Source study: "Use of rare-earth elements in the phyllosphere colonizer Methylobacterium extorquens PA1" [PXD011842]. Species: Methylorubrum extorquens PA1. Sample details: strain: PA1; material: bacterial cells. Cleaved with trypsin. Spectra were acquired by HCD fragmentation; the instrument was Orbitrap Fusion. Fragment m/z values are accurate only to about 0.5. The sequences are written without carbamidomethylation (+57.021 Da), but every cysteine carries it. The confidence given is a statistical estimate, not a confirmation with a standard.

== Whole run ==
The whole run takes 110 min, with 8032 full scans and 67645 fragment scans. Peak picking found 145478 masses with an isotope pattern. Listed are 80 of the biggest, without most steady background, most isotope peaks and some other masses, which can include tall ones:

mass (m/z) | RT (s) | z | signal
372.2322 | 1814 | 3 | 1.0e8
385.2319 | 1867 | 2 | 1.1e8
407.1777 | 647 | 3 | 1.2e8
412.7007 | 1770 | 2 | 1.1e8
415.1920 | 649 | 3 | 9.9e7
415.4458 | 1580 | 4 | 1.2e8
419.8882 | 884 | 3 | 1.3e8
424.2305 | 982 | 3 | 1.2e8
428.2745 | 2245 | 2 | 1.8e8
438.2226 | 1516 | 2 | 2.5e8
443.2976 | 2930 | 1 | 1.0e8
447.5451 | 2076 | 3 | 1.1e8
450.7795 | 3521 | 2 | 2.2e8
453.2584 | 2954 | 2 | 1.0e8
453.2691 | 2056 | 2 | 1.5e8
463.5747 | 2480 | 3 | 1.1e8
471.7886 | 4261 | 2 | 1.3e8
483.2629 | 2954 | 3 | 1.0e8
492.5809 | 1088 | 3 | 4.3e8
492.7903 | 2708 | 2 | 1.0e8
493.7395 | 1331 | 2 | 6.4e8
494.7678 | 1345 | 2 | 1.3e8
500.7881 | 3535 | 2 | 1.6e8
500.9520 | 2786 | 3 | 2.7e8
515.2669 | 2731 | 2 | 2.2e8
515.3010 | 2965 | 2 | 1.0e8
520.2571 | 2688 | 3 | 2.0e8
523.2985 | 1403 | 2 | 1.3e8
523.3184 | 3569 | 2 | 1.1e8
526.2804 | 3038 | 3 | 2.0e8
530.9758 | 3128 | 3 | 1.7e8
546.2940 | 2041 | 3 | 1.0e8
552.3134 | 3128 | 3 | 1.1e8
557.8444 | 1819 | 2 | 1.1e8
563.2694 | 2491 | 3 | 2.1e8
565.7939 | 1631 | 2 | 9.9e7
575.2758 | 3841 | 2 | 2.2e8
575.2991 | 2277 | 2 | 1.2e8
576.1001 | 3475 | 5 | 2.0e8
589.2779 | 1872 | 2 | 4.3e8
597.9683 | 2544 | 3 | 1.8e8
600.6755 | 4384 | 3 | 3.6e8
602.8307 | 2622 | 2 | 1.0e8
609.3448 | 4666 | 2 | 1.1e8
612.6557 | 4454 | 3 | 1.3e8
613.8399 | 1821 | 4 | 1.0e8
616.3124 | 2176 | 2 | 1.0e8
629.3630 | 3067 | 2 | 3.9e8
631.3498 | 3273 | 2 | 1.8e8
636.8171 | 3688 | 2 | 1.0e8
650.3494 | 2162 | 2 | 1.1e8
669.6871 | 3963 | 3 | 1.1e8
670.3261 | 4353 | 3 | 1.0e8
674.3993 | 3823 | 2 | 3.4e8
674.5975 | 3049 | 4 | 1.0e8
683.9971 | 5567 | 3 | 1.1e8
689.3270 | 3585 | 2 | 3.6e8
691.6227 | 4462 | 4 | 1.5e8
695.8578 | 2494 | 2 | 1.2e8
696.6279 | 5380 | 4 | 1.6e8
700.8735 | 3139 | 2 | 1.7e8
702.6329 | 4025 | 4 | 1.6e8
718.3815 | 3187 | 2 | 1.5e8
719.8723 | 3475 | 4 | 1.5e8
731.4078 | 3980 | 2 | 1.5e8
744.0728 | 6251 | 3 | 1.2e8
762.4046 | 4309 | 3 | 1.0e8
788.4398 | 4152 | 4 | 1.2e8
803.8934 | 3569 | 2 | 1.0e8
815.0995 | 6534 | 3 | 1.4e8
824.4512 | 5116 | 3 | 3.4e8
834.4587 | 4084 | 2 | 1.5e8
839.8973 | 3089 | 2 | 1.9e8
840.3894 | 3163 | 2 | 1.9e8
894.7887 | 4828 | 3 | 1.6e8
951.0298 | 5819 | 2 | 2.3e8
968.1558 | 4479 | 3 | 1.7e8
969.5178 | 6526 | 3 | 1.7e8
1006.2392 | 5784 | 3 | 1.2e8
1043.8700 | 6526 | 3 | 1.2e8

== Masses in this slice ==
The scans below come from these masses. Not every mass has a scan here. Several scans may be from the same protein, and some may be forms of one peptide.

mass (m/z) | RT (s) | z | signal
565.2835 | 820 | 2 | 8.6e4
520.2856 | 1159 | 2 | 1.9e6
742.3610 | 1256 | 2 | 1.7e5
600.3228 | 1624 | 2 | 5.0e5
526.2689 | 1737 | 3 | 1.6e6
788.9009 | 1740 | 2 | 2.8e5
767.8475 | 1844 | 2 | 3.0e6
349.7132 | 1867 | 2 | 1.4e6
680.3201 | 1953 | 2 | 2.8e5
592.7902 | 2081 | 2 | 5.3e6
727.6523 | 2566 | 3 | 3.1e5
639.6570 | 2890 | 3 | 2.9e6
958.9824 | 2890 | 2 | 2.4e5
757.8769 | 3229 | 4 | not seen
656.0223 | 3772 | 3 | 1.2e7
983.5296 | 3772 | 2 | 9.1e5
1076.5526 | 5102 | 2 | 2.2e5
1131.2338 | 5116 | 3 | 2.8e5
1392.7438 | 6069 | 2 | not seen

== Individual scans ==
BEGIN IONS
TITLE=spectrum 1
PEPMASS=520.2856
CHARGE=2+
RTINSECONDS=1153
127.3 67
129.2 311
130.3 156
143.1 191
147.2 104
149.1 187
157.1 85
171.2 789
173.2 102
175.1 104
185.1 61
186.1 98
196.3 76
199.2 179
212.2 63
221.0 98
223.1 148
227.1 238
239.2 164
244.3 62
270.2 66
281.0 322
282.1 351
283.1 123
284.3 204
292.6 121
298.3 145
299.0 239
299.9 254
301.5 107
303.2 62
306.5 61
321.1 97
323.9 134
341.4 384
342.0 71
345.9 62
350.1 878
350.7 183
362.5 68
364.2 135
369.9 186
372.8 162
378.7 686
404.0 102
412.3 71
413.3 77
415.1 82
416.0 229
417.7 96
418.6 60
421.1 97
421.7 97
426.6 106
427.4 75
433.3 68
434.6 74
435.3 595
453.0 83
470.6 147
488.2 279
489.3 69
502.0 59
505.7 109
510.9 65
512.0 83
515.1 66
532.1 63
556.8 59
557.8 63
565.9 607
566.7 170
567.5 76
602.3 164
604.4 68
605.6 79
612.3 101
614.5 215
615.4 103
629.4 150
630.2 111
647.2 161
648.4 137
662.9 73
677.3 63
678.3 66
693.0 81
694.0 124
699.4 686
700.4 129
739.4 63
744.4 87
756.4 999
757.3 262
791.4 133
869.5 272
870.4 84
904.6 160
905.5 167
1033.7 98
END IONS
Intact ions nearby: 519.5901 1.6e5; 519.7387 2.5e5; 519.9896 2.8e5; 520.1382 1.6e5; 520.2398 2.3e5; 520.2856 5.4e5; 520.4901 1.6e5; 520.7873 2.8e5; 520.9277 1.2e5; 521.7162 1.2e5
Top hit: VALGPNGQQR [very high]
Interpreted peaks:
mz,ion
157.1,y1-H2O
171.2,b2
175.1,y1
284.3,b3
303.2,y2
341.4,b4
350.1,y6(2+)
378.7,y7(2+)
413.3,y3-H2O
435.3,y8(2+)
488.2,y4
489.3,y4 iso1
602.3,y5
699.4,y6
700.4,y6 iso1
739.4,y7-NH3
756.4,y7
757.3,y7 iso1
869.5,y8
870.4,y8 iso1

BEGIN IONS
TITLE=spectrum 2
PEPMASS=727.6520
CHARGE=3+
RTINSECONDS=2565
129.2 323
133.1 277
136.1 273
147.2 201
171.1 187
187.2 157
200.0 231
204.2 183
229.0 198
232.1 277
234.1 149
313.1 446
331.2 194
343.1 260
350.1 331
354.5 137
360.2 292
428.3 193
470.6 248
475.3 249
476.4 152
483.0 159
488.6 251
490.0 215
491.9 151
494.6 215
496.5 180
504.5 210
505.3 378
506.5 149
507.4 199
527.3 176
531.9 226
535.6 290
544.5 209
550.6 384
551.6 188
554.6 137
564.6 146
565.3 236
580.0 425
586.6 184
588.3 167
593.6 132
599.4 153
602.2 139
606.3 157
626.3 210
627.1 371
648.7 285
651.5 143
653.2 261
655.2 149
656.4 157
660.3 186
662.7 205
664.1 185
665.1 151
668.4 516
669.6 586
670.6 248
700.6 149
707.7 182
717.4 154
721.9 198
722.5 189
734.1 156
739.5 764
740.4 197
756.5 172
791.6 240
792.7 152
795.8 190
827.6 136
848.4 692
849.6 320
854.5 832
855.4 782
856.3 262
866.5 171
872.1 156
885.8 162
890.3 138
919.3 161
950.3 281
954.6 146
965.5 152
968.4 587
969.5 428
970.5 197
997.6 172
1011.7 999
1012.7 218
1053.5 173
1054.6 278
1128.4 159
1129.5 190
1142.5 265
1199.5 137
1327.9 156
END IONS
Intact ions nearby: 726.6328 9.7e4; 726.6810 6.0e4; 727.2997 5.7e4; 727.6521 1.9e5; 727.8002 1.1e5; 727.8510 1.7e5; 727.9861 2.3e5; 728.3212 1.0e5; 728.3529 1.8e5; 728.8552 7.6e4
Top hit: SDTEGHEVICAQDAYGDVSK [very high]
Interpreted peaks:
mz,ion
129.2,y1-H2O
136.1,imm(Y)
147.2,y1
234.1,y2
505.3,y5
527.3,y10(2+)
627.1,y17(3+) or b6
664.1,y12(2+)
668.4,y6
739.5,y7
740.4,y7 iso1
756.5,b7
854.5,y8
965.5,y9-NH3 or b18-H2O(2+)
968.4,b9
969.5,b9 iso1
1053.5,y10
1199.5,b11

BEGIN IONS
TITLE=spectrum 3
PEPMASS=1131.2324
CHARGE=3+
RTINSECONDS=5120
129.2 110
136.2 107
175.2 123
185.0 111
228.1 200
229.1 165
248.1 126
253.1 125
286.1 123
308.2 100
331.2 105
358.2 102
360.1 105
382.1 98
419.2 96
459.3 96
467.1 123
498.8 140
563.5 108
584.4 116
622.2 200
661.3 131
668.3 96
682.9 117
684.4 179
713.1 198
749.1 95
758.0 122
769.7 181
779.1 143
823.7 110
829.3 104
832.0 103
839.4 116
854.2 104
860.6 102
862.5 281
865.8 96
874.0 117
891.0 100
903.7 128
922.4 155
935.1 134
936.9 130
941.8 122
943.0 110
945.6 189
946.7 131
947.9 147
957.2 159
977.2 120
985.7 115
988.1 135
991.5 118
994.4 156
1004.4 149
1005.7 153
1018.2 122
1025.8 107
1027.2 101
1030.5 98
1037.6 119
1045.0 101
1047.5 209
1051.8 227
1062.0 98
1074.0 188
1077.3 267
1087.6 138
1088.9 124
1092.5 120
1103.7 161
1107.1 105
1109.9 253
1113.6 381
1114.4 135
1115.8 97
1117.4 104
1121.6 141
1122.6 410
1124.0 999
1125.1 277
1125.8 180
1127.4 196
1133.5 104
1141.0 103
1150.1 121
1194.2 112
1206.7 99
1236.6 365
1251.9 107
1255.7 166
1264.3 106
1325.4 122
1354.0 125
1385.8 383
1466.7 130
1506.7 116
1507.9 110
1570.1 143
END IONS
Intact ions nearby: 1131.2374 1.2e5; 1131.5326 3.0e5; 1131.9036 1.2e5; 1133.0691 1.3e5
Top hit: unknown

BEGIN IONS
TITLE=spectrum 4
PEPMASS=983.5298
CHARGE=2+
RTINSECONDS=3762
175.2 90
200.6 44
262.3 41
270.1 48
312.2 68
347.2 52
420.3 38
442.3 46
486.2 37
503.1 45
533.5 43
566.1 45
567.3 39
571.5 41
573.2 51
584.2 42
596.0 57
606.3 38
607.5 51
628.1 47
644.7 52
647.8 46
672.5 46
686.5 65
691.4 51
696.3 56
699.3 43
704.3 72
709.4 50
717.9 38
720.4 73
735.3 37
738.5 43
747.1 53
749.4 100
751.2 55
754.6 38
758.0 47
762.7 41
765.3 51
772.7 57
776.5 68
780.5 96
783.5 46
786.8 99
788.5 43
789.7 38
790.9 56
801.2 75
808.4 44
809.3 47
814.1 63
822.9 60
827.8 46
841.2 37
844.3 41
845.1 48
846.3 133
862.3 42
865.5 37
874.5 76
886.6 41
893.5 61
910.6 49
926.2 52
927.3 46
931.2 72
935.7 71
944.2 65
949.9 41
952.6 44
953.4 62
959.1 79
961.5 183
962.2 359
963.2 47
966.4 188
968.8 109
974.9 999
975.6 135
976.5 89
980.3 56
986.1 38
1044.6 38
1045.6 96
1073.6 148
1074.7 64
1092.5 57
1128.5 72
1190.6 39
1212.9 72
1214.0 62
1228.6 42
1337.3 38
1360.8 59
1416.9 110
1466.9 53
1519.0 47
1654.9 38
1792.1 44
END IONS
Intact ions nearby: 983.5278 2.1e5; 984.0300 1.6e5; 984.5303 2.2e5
Top hit: SAFNLGFRPTVVASATATR [very high]
Interpreted peaks:
mz,ion
175.2,y1
347.2,y3
420.3,b4
533.5,b5
573.2,b6-NH3
606.3,y6
709.4,a7
720.4,b7-NH3
776.5,y8
846.3,b17(2+)
865.5,a8
893.5,b8
974.9,prec-H2O(2+)
1073.6,y11
1190.6,b11
1360.8,b13
1416.9,y14-NH3
1519.0,b15
1792.1,b18

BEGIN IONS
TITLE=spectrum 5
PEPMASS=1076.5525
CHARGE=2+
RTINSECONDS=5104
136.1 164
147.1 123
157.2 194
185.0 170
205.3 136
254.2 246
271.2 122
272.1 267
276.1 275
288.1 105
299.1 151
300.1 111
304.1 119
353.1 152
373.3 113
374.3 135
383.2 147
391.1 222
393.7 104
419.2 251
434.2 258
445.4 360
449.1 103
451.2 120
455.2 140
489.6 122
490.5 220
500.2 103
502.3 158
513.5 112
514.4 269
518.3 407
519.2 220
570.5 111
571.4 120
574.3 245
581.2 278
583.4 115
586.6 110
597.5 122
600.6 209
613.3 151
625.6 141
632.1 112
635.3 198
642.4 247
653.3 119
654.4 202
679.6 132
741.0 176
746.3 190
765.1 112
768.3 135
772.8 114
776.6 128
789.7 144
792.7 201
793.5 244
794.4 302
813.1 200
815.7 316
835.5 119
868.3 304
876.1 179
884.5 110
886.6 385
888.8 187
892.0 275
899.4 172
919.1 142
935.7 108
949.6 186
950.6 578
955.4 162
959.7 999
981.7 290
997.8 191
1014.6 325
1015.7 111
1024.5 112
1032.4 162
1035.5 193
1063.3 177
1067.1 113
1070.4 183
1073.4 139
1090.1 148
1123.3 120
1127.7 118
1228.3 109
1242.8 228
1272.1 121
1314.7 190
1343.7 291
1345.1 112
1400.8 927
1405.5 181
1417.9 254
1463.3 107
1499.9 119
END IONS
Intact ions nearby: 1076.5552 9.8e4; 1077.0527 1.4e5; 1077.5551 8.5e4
Top hit: AYPSSFVGTDLQAQLEAAGVK [very high]
Interpreted peaks:
mz,ion
136.1,imm(Y)
147.1,y1
374.3,y4
419.2,b4
445.4,y5
574.3,y6
635.3,b6-H2O
653.3,b6
815.7,y8
886.6,y9
950.6,y19-H2O(2+)
959.7,y19(2+)
1014.6,y10
1015.7,y10 iso1
1127.7,y11
1242.8,y12
1343.7,y13
1400.8,y14
1499.9,y15

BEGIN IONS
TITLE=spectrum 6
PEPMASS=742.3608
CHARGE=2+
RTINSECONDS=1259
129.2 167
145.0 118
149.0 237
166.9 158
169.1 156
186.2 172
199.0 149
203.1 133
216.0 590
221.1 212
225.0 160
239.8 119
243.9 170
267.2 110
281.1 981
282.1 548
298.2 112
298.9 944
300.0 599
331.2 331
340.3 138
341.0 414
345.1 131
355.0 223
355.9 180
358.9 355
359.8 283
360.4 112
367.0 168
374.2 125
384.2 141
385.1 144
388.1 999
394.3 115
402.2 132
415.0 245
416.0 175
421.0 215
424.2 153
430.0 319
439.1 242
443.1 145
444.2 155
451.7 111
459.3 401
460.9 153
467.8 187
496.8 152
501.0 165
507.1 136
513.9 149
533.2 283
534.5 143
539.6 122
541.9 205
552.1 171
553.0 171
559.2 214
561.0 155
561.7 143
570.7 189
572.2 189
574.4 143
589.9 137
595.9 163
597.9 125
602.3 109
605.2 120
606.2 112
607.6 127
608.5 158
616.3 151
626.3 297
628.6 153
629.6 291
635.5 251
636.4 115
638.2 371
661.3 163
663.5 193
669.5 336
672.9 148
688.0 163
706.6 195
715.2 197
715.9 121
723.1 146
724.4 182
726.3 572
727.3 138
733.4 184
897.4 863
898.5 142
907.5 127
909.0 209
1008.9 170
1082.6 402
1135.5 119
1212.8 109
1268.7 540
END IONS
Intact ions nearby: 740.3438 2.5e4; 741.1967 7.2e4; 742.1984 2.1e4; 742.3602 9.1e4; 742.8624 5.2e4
Top hit: SQGEGQGNGPLAGPSK [very high]
Interpreted peaks:
mz,ion
129.2,y1-H2O
199.0,b2-NH3
216.0,b2
331.2,y3
374.2,a4
384.2,b4-H2O
385.1,b4-NH3
388.1,y4
402.2,b4
421.0,y9(2+)
459.3,y5 or b5
541.9,y12(2+)
559.2,a6
572.2,y6
616.3,a7
626.3,b7-H2O
669.5,y7
726.3,y8
727.3,y8 iso1
733.4,prec-H2O(2+)
897.4,y10
898.5,y10 iso1
1082.6,y12
1135.5,b13-H2O
1268.7,y14

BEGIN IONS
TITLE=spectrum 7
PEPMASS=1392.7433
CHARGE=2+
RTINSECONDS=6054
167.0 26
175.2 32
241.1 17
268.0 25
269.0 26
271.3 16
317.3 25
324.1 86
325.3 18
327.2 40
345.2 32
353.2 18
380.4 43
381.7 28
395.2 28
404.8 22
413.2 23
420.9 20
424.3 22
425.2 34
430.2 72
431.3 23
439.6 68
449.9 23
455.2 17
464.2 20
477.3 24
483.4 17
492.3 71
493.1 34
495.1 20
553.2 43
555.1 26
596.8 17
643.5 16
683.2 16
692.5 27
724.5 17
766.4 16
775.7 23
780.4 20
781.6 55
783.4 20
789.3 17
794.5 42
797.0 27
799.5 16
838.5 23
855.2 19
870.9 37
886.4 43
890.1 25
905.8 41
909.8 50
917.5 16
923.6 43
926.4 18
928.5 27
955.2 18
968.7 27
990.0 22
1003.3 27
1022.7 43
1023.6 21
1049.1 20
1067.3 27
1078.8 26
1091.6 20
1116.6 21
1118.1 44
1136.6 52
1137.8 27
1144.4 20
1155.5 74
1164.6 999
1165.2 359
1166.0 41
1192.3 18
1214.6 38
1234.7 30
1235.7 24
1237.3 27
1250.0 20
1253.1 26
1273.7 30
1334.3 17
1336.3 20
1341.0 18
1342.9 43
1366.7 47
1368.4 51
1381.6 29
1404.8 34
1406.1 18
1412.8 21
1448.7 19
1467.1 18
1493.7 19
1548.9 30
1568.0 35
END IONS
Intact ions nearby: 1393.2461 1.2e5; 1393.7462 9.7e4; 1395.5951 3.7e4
Top hit: SLSGLPPEPASLSGSGLVLIDLQNTYR [very high]
Interpreted peaks:
mz,ion
175.2,y1
317.3,a4
327.2,b4-H2O
781.6,b8
794.5,y6
1022.7,y8
1023.6,y8 iso1
1164.6,y22(2+)
1234.7,y10
1235.7,y10 iso1
1404.8,y12
1548.9,y14

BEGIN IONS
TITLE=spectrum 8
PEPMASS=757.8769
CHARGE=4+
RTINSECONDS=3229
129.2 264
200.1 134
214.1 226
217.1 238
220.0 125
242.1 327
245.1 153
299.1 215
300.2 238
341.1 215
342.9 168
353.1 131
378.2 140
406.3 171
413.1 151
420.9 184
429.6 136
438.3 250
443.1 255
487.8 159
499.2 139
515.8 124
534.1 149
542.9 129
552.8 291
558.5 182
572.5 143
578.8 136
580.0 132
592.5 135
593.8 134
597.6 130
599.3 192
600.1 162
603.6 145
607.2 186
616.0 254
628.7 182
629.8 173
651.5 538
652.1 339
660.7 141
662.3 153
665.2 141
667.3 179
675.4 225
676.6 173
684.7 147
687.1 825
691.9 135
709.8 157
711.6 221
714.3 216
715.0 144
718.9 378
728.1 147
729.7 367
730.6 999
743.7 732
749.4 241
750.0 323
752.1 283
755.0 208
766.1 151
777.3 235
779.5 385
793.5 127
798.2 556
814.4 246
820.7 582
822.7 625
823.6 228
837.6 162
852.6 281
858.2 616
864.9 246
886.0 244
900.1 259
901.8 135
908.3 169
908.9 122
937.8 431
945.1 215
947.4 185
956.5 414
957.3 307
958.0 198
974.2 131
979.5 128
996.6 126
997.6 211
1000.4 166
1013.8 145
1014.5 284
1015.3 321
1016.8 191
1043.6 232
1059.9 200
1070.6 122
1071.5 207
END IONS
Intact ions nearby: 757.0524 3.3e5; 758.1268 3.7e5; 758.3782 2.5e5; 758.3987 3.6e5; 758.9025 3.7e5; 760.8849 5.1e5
Top hit: EAVRPEEGESETASALAASLGDKPVQGSSR [very high]
Interpreted peaks:
mz,ion
499.2,b9(2+)
534.1,y5
651.5,y13(2+)
743.7,y15(2+)
822.7,y17(2+)
858.2,y8
908.3,y19(2+)

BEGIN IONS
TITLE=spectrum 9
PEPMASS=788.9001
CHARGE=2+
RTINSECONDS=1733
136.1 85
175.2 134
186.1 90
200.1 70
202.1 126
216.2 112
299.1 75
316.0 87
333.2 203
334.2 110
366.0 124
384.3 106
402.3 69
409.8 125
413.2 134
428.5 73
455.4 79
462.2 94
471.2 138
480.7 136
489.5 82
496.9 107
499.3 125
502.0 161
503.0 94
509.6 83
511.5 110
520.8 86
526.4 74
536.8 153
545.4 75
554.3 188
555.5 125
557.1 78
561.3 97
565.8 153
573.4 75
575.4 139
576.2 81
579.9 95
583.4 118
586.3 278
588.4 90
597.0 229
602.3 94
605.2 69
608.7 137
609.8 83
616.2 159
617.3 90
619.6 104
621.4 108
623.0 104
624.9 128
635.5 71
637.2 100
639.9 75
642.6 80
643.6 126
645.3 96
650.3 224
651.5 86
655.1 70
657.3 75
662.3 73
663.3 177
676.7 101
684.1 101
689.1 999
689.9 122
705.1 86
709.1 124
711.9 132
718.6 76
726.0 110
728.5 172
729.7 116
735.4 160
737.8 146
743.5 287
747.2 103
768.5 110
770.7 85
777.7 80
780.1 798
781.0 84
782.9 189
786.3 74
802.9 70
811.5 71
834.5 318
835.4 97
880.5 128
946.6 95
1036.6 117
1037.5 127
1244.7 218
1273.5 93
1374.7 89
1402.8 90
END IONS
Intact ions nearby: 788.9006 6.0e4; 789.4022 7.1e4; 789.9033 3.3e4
Top hit: AEALRSDATSIEASR [very high]
Interpreted peaks:
mz,ion
175.2,y1
333.2,y3
462.2,y4
575.4,y5
597.0,y11(2+)
645.3,y6-NH3
662.3,y6
689.1,y13(2+)
743.5,b7
780.1,prec-H2O(2+)
834.5,y8
835.4,y8 iso1
1036.6,y10
1244.7,b12
1374.7,a14
1402.8,b14

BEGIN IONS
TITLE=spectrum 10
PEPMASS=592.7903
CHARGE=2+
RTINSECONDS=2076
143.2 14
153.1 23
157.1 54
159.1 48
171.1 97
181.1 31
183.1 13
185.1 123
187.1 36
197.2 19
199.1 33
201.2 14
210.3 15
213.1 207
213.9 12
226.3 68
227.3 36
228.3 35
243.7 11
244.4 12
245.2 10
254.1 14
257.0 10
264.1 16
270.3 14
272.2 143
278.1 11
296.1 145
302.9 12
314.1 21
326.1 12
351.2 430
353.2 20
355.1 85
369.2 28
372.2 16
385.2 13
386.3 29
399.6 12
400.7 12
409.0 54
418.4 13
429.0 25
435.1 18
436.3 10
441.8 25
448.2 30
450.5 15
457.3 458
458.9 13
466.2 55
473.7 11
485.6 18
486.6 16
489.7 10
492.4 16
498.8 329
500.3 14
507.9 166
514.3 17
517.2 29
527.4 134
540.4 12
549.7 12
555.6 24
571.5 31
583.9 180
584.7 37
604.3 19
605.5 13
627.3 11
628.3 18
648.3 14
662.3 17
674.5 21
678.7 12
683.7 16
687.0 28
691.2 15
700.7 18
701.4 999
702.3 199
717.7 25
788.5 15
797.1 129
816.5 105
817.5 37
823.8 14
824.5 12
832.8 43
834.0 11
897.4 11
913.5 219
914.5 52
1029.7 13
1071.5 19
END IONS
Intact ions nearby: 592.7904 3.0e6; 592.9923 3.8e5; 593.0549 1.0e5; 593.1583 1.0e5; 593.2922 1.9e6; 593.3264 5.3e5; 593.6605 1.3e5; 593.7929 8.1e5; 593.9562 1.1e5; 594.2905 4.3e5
Top hit: LGTPDPSMNPR [very high]
Interpreted peaks:
mz,ion
153.1,b2-H2O
157.1,y1-H2O
171.1,b2
272.2,b3 or y2
351.2,b4-H2O or y6(2+)
386.3,y3
457.3,y8(2+)
466.2,b5-H2O
498.8,y9-H2O(2+)
507.9,y9(2+)
517.2,y4
527.4,y10-H2O(2+)
583.9,prec-H2O(2+)
701.4,y6
702.3,y6 iso1
816.5,y7
817.5,y7 iso1
913.5,y8 or b9

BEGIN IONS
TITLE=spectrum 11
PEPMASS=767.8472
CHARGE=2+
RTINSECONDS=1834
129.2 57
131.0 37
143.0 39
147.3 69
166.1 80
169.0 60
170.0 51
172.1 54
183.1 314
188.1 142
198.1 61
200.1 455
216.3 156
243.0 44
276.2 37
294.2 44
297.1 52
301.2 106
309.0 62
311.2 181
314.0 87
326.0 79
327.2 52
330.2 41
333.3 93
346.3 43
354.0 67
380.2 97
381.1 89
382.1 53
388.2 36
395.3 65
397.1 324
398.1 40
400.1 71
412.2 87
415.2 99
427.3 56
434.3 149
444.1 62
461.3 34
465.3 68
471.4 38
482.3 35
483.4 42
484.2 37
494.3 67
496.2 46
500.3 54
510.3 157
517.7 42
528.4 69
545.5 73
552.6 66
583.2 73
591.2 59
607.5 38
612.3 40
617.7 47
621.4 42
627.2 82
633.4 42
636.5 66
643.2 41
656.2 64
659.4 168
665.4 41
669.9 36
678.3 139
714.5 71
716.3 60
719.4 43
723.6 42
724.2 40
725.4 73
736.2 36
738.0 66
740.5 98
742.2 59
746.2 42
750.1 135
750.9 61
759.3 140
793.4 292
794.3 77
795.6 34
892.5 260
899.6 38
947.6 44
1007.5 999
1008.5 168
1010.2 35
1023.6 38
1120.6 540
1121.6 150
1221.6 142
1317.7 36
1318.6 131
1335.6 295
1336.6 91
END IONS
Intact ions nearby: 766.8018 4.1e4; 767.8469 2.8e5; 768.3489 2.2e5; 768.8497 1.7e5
Top hit: AQNTIDVDDETGEK [very high]
Interpreted peaks:
mz,ion
129.2,y1-H2O
147.3,y1
172.1,a2
183.1,b2-NH3
200.1,b2
276.2,y2
297.1,b3-NH3
333.3,y3
397.1,y7(2+) or b4-H2O
415.2,b4
434.3,y4
500.3,a5
510.3,b5-H2O
528.4,b5
659.4,y12-H2O(2+)
678.3,y6
725.4,b7-NH3
793.4,y7
794.3,y7 iso1
892.5,y8
1007.5,y9
1008.5,y9 iso1
1120.6,y10
1121.6,y10 iso1
1221.6,y11
1317.7,y12-H2O
1318.6,y12-NH3
1335.6,y12
1336.6,y12 iso1

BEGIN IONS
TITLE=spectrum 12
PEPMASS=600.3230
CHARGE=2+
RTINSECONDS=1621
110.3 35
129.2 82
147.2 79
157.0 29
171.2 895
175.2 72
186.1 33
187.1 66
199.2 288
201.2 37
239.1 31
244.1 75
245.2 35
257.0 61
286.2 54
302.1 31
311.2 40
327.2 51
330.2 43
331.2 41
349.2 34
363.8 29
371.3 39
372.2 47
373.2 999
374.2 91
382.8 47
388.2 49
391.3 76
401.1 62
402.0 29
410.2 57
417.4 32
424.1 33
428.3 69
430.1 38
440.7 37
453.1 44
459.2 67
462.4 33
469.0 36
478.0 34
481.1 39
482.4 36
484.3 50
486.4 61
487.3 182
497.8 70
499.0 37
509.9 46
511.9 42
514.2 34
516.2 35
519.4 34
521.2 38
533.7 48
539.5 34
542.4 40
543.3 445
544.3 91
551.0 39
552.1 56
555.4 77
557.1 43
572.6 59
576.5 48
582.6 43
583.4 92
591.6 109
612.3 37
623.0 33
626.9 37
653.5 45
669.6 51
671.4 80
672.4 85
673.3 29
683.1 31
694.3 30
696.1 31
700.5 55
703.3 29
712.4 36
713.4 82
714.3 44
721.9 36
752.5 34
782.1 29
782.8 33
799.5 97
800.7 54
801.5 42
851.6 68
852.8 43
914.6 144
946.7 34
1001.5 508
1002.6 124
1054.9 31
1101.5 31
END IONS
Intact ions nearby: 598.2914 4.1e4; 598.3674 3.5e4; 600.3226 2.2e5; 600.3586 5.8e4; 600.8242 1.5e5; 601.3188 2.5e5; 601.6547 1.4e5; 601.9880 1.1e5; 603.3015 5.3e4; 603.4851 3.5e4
Top hit: VVSDQQGIPTR [very high]
Interpreted peaks:
mz,ion
171.2,a2
175.2,y1
199.2,b2
286.2,b3
373.2,y3
374.2,y3 iso1
486.4,y4
543.3,y5
544.3,y5 iso1
591.6,prec-H2O(2+)
671.4,y6
799.5,y7
800.7,y7 iso1
914.6,y8
1001.5,y9
1002.6,y9 iso1

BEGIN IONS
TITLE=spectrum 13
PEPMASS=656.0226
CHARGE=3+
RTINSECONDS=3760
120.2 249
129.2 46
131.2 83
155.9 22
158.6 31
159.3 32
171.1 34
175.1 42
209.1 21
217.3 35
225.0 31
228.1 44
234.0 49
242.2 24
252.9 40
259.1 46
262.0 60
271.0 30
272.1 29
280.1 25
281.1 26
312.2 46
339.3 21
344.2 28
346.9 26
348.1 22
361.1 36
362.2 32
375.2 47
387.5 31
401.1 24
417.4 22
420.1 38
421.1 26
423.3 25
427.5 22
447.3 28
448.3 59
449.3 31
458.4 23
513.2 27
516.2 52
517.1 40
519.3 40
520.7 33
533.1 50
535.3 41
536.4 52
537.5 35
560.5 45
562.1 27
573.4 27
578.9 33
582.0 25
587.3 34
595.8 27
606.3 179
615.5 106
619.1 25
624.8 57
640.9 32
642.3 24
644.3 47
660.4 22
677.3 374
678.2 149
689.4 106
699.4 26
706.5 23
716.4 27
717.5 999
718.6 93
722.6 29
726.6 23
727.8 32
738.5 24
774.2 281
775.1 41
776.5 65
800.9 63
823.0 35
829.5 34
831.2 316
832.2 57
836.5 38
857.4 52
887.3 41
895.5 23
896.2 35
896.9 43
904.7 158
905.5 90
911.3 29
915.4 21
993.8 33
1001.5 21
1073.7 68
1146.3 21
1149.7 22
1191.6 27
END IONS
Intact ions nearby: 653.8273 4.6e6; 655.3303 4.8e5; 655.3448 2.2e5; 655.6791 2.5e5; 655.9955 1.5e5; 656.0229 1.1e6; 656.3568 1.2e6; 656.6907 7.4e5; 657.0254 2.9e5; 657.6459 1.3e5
Same neutral mass as scan 4, at another charge and at about the same time. Recurring here: that scan's b4, y1, y6 and y8.
Top hit: SAFNLGFRPTVVASATATR [very high]
Interpreted peaks:
mz,ion
120.2,imm(F)
131.2,a2
175.1,y1
420.1,b4
448.3,y4
519.3,y5
606.3,y6
615.5,y12(2+)
677.3,y7
678.2,y7 iso1
689.4,y13(2+)
717.5,y14(2+)
774.2,y15(2+)
776.5,y8
831.2,y16(2+)
904.7,y17(2+)

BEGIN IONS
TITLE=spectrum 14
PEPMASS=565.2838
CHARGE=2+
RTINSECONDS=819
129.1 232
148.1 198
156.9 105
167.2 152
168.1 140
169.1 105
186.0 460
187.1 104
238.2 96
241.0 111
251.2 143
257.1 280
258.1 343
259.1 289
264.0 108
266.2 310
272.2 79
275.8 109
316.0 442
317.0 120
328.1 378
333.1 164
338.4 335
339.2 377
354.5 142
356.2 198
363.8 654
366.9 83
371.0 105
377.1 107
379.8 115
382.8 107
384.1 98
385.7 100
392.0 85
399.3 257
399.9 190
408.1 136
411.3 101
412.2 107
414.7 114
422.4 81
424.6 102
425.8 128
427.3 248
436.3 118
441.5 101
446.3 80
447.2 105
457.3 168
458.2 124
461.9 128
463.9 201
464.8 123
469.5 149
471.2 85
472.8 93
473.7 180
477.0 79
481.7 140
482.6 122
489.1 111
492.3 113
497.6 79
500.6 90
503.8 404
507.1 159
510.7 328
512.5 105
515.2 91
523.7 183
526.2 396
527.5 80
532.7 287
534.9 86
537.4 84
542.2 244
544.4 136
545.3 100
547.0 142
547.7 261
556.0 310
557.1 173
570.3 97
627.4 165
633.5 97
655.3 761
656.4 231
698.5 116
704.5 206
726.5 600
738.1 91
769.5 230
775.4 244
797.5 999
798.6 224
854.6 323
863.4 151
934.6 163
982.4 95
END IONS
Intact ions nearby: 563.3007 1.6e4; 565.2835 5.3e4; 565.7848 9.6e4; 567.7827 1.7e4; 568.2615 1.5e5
Top hit: RAGAAVEAAGQE [very high]
Interpreted peaks:
mz,ion
129.1,a1
148.1,y1
333.1,y3
339.2,b4-NH3
356.2,b4
363.8,b8(2+)
427.3,b5
457.3,y5-H2O
556.0,prec-H2O(2+)
655.3,b7
656.4,b7 iso1
726.5,b8
797.5,b9
798.6,b9 iso1
854.6,b10

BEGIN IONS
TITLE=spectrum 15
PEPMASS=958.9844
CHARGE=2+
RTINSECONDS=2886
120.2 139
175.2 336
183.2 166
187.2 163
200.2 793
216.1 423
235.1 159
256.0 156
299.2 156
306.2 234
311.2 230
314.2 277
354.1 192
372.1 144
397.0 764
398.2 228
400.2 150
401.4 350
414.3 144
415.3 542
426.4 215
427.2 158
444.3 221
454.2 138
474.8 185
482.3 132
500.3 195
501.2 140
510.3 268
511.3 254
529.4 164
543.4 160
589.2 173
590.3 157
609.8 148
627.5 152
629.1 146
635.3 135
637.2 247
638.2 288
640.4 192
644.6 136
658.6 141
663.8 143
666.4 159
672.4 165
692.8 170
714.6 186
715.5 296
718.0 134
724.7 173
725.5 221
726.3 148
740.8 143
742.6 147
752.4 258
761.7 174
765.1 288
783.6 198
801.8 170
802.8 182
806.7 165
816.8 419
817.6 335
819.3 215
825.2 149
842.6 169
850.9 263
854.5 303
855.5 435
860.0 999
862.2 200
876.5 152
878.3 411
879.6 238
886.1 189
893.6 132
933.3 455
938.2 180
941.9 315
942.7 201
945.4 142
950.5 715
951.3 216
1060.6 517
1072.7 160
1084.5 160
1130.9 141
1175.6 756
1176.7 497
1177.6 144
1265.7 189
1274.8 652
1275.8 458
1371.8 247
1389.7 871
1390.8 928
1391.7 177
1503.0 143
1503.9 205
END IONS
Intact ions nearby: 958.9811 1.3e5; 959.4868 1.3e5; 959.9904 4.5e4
Compared with scan 11, this peptide measures about 382.27 Da heavier. Shared peaks include scan 11's b2 and b4. Shifted by that mass: that scan's y1 to 529.4 (y4 here), y2 to 658.6 (y5 here), y3 to 715.5 (y6 here), y4 to 816.8 (y7 here), y6 to 1060.6 (y9 here).
Top hit: AQNTIDVDDETGEKLIR [very high]
Interpreted peaks:
mz,ion
175.2,y1
183.2,b2-NH3
200.2,b2
314.2,b3
401.4,y3
415.3,b4
500.3,a5
510.3,b5-H2O
529.4,y4
658.6,y5
715.5,y6
816.8,y7
950.5,prec-H2O(2+)
1060.6,y9
1084.5,b10-NH3
1175.6,y10
1176.7,y10 iso1
1274.8,y11
1275.8,y11 iso1
1389.7,y12
1390.8,y12 iso1
1503.0,y13

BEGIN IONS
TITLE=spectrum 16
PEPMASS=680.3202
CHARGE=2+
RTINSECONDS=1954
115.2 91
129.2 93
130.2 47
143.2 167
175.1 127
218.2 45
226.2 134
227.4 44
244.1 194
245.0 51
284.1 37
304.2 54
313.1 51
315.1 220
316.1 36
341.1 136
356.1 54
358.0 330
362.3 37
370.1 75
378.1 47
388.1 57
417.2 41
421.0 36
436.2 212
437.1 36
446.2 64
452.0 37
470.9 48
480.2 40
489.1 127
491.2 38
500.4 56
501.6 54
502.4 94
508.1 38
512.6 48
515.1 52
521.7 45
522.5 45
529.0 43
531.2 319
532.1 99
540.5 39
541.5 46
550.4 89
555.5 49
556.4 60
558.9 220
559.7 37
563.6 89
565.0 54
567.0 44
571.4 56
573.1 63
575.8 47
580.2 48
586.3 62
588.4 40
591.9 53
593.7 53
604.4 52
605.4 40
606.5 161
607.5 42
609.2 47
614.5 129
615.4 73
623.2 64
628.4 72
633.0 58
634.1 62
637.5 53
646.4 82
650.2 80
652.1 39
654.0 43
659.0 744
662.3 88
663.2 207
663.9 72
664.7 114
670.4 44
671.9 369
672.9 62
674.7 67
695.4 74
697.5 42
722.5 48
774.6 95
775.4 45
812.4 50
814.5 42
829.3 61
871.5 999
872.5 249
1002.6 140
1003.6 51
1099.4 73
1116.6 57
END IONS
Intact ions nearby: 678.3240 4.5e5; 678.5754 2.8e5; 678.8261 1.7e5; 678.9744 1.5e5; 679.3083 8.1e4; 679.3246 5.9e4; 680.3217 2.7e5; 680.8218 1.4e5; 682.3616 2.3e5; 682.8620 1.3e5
Top hit: [Carbamyl]-AENMPKDNIER [high]
Interpreted peaks:
mz,ion
115.2,b1
175.1,y1
226.2,b2-H2O
244.1,b2
304.2,y2
341.1,b3-NH3
358.0,b3
417.2,y3
436.2,y7(2+)
489.1,b4
531.2,y4
532.1,y4 iso1
558.9,y9(2+)
586.3,b5
614.5,y10-H2O(2+)
646.4,y5
774.6,y6
775.4,y6 iso1
812.4,b7-NH3
829.3,b7
871.5,y7
872.5,y7 iso1
1002.6,y8
1003.6,y8 iso1

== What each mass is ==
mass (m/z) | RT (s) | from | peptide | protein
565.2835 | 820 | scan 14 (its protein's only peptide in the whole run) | RAGAAVEAAGQE | 3'(2'),5'-bisphosphate nucleotidase CysQ (A0AAX3WJB3) (rests on one peptide)
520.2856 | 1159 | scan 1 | VALGPNGQQR | DUF4142 domain-containing protein (A0A2N9AI62)
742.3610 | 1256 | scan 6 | SQGEGQGNGPLAGPSK | Lipopolysaccharide biosynthesis protein (A0AAX3WKA7)
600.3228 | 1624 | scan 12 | VVSDQQGIPTR | DUF4142 domain-containing protein (A0A2N9AI62)
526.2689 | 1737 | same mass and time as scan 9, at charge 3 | AEALRSDATSIEASR | DUF4142 domain-containing protein (A0A2N9AI62)
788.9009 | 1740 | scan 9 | AEALRSDATSIEASR | DUF4142 domain-containing protein (A0A2N9AI62)
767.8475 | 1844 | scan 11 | AQNTIDVDDETGEK | Mchl_0946
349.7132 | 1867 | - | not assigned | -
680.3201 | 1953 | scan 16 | [Carbamyl]-AENMPKDNIER | Mchl_0946
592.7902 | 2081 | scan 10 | LGTPDPSMNPR | Mchl_0946
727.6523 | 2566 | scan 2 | SDTEGHEVICAQDAYGDVSK | Mchl_0946
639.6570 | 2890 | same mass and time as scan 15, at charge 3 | AQNTIDVDDETGEKLIR | Mchl_0946
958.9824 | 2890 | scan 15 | AQNTIDVDDETGEKLIR | Mchl_0946
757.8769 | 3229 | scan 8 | EAVRPEEGESETASALAASLGDKPVQGSSR | Putative periplasmique quinoprotein alcohol dehydrogenase (A0A2N9AJP3)
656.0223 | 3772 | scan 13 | SAFNLGFRPTVVASATATR | Isochorismatase hydrolase (B7L135)
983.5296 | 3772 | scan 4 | SAFNLGFRPTVVASATATR | Isochorismatase hydrolase (B7L135)
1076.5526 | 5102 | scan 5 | AYPSSFVGTDLQAQLEAAGVK | Isochorismatase hydrolase (B7L135)
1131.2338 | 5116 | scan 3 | not assigned | -
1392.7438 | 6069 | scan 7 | SLSGLPPEPASLSGSGLVLIDLQNTYR | Isochorismatase hydrolase (B7L135)

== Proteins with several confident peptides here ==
- Scans 1, 9 and 12: 3 peptides of DUF4142 domain-containing protein (TK0001_0432, A0A2N9AI62, Methylorubrum extorquens). These scans cover residues 48-62, 104-114 and 158-167 of its 238 residues.
- Scans 2, 10, 11, 15 and 16: 5 peptides of Probable transcriptional regulatory protein Mchl_0946 (Mchl_0946, B7L273, Methylorubrum extorquens). These scans cover residues 38-48, 58-68, 165-184 and 202-218 of its 248 residues.
- Scans 4, 5, 7 and 13: 3 peptides of Isochorismatase hydrolase (Mchl_4163, B7L135, Methylorubrum extorquens). These scans cover residues 9-35, 103-123 and 142-160 of its 199 residues.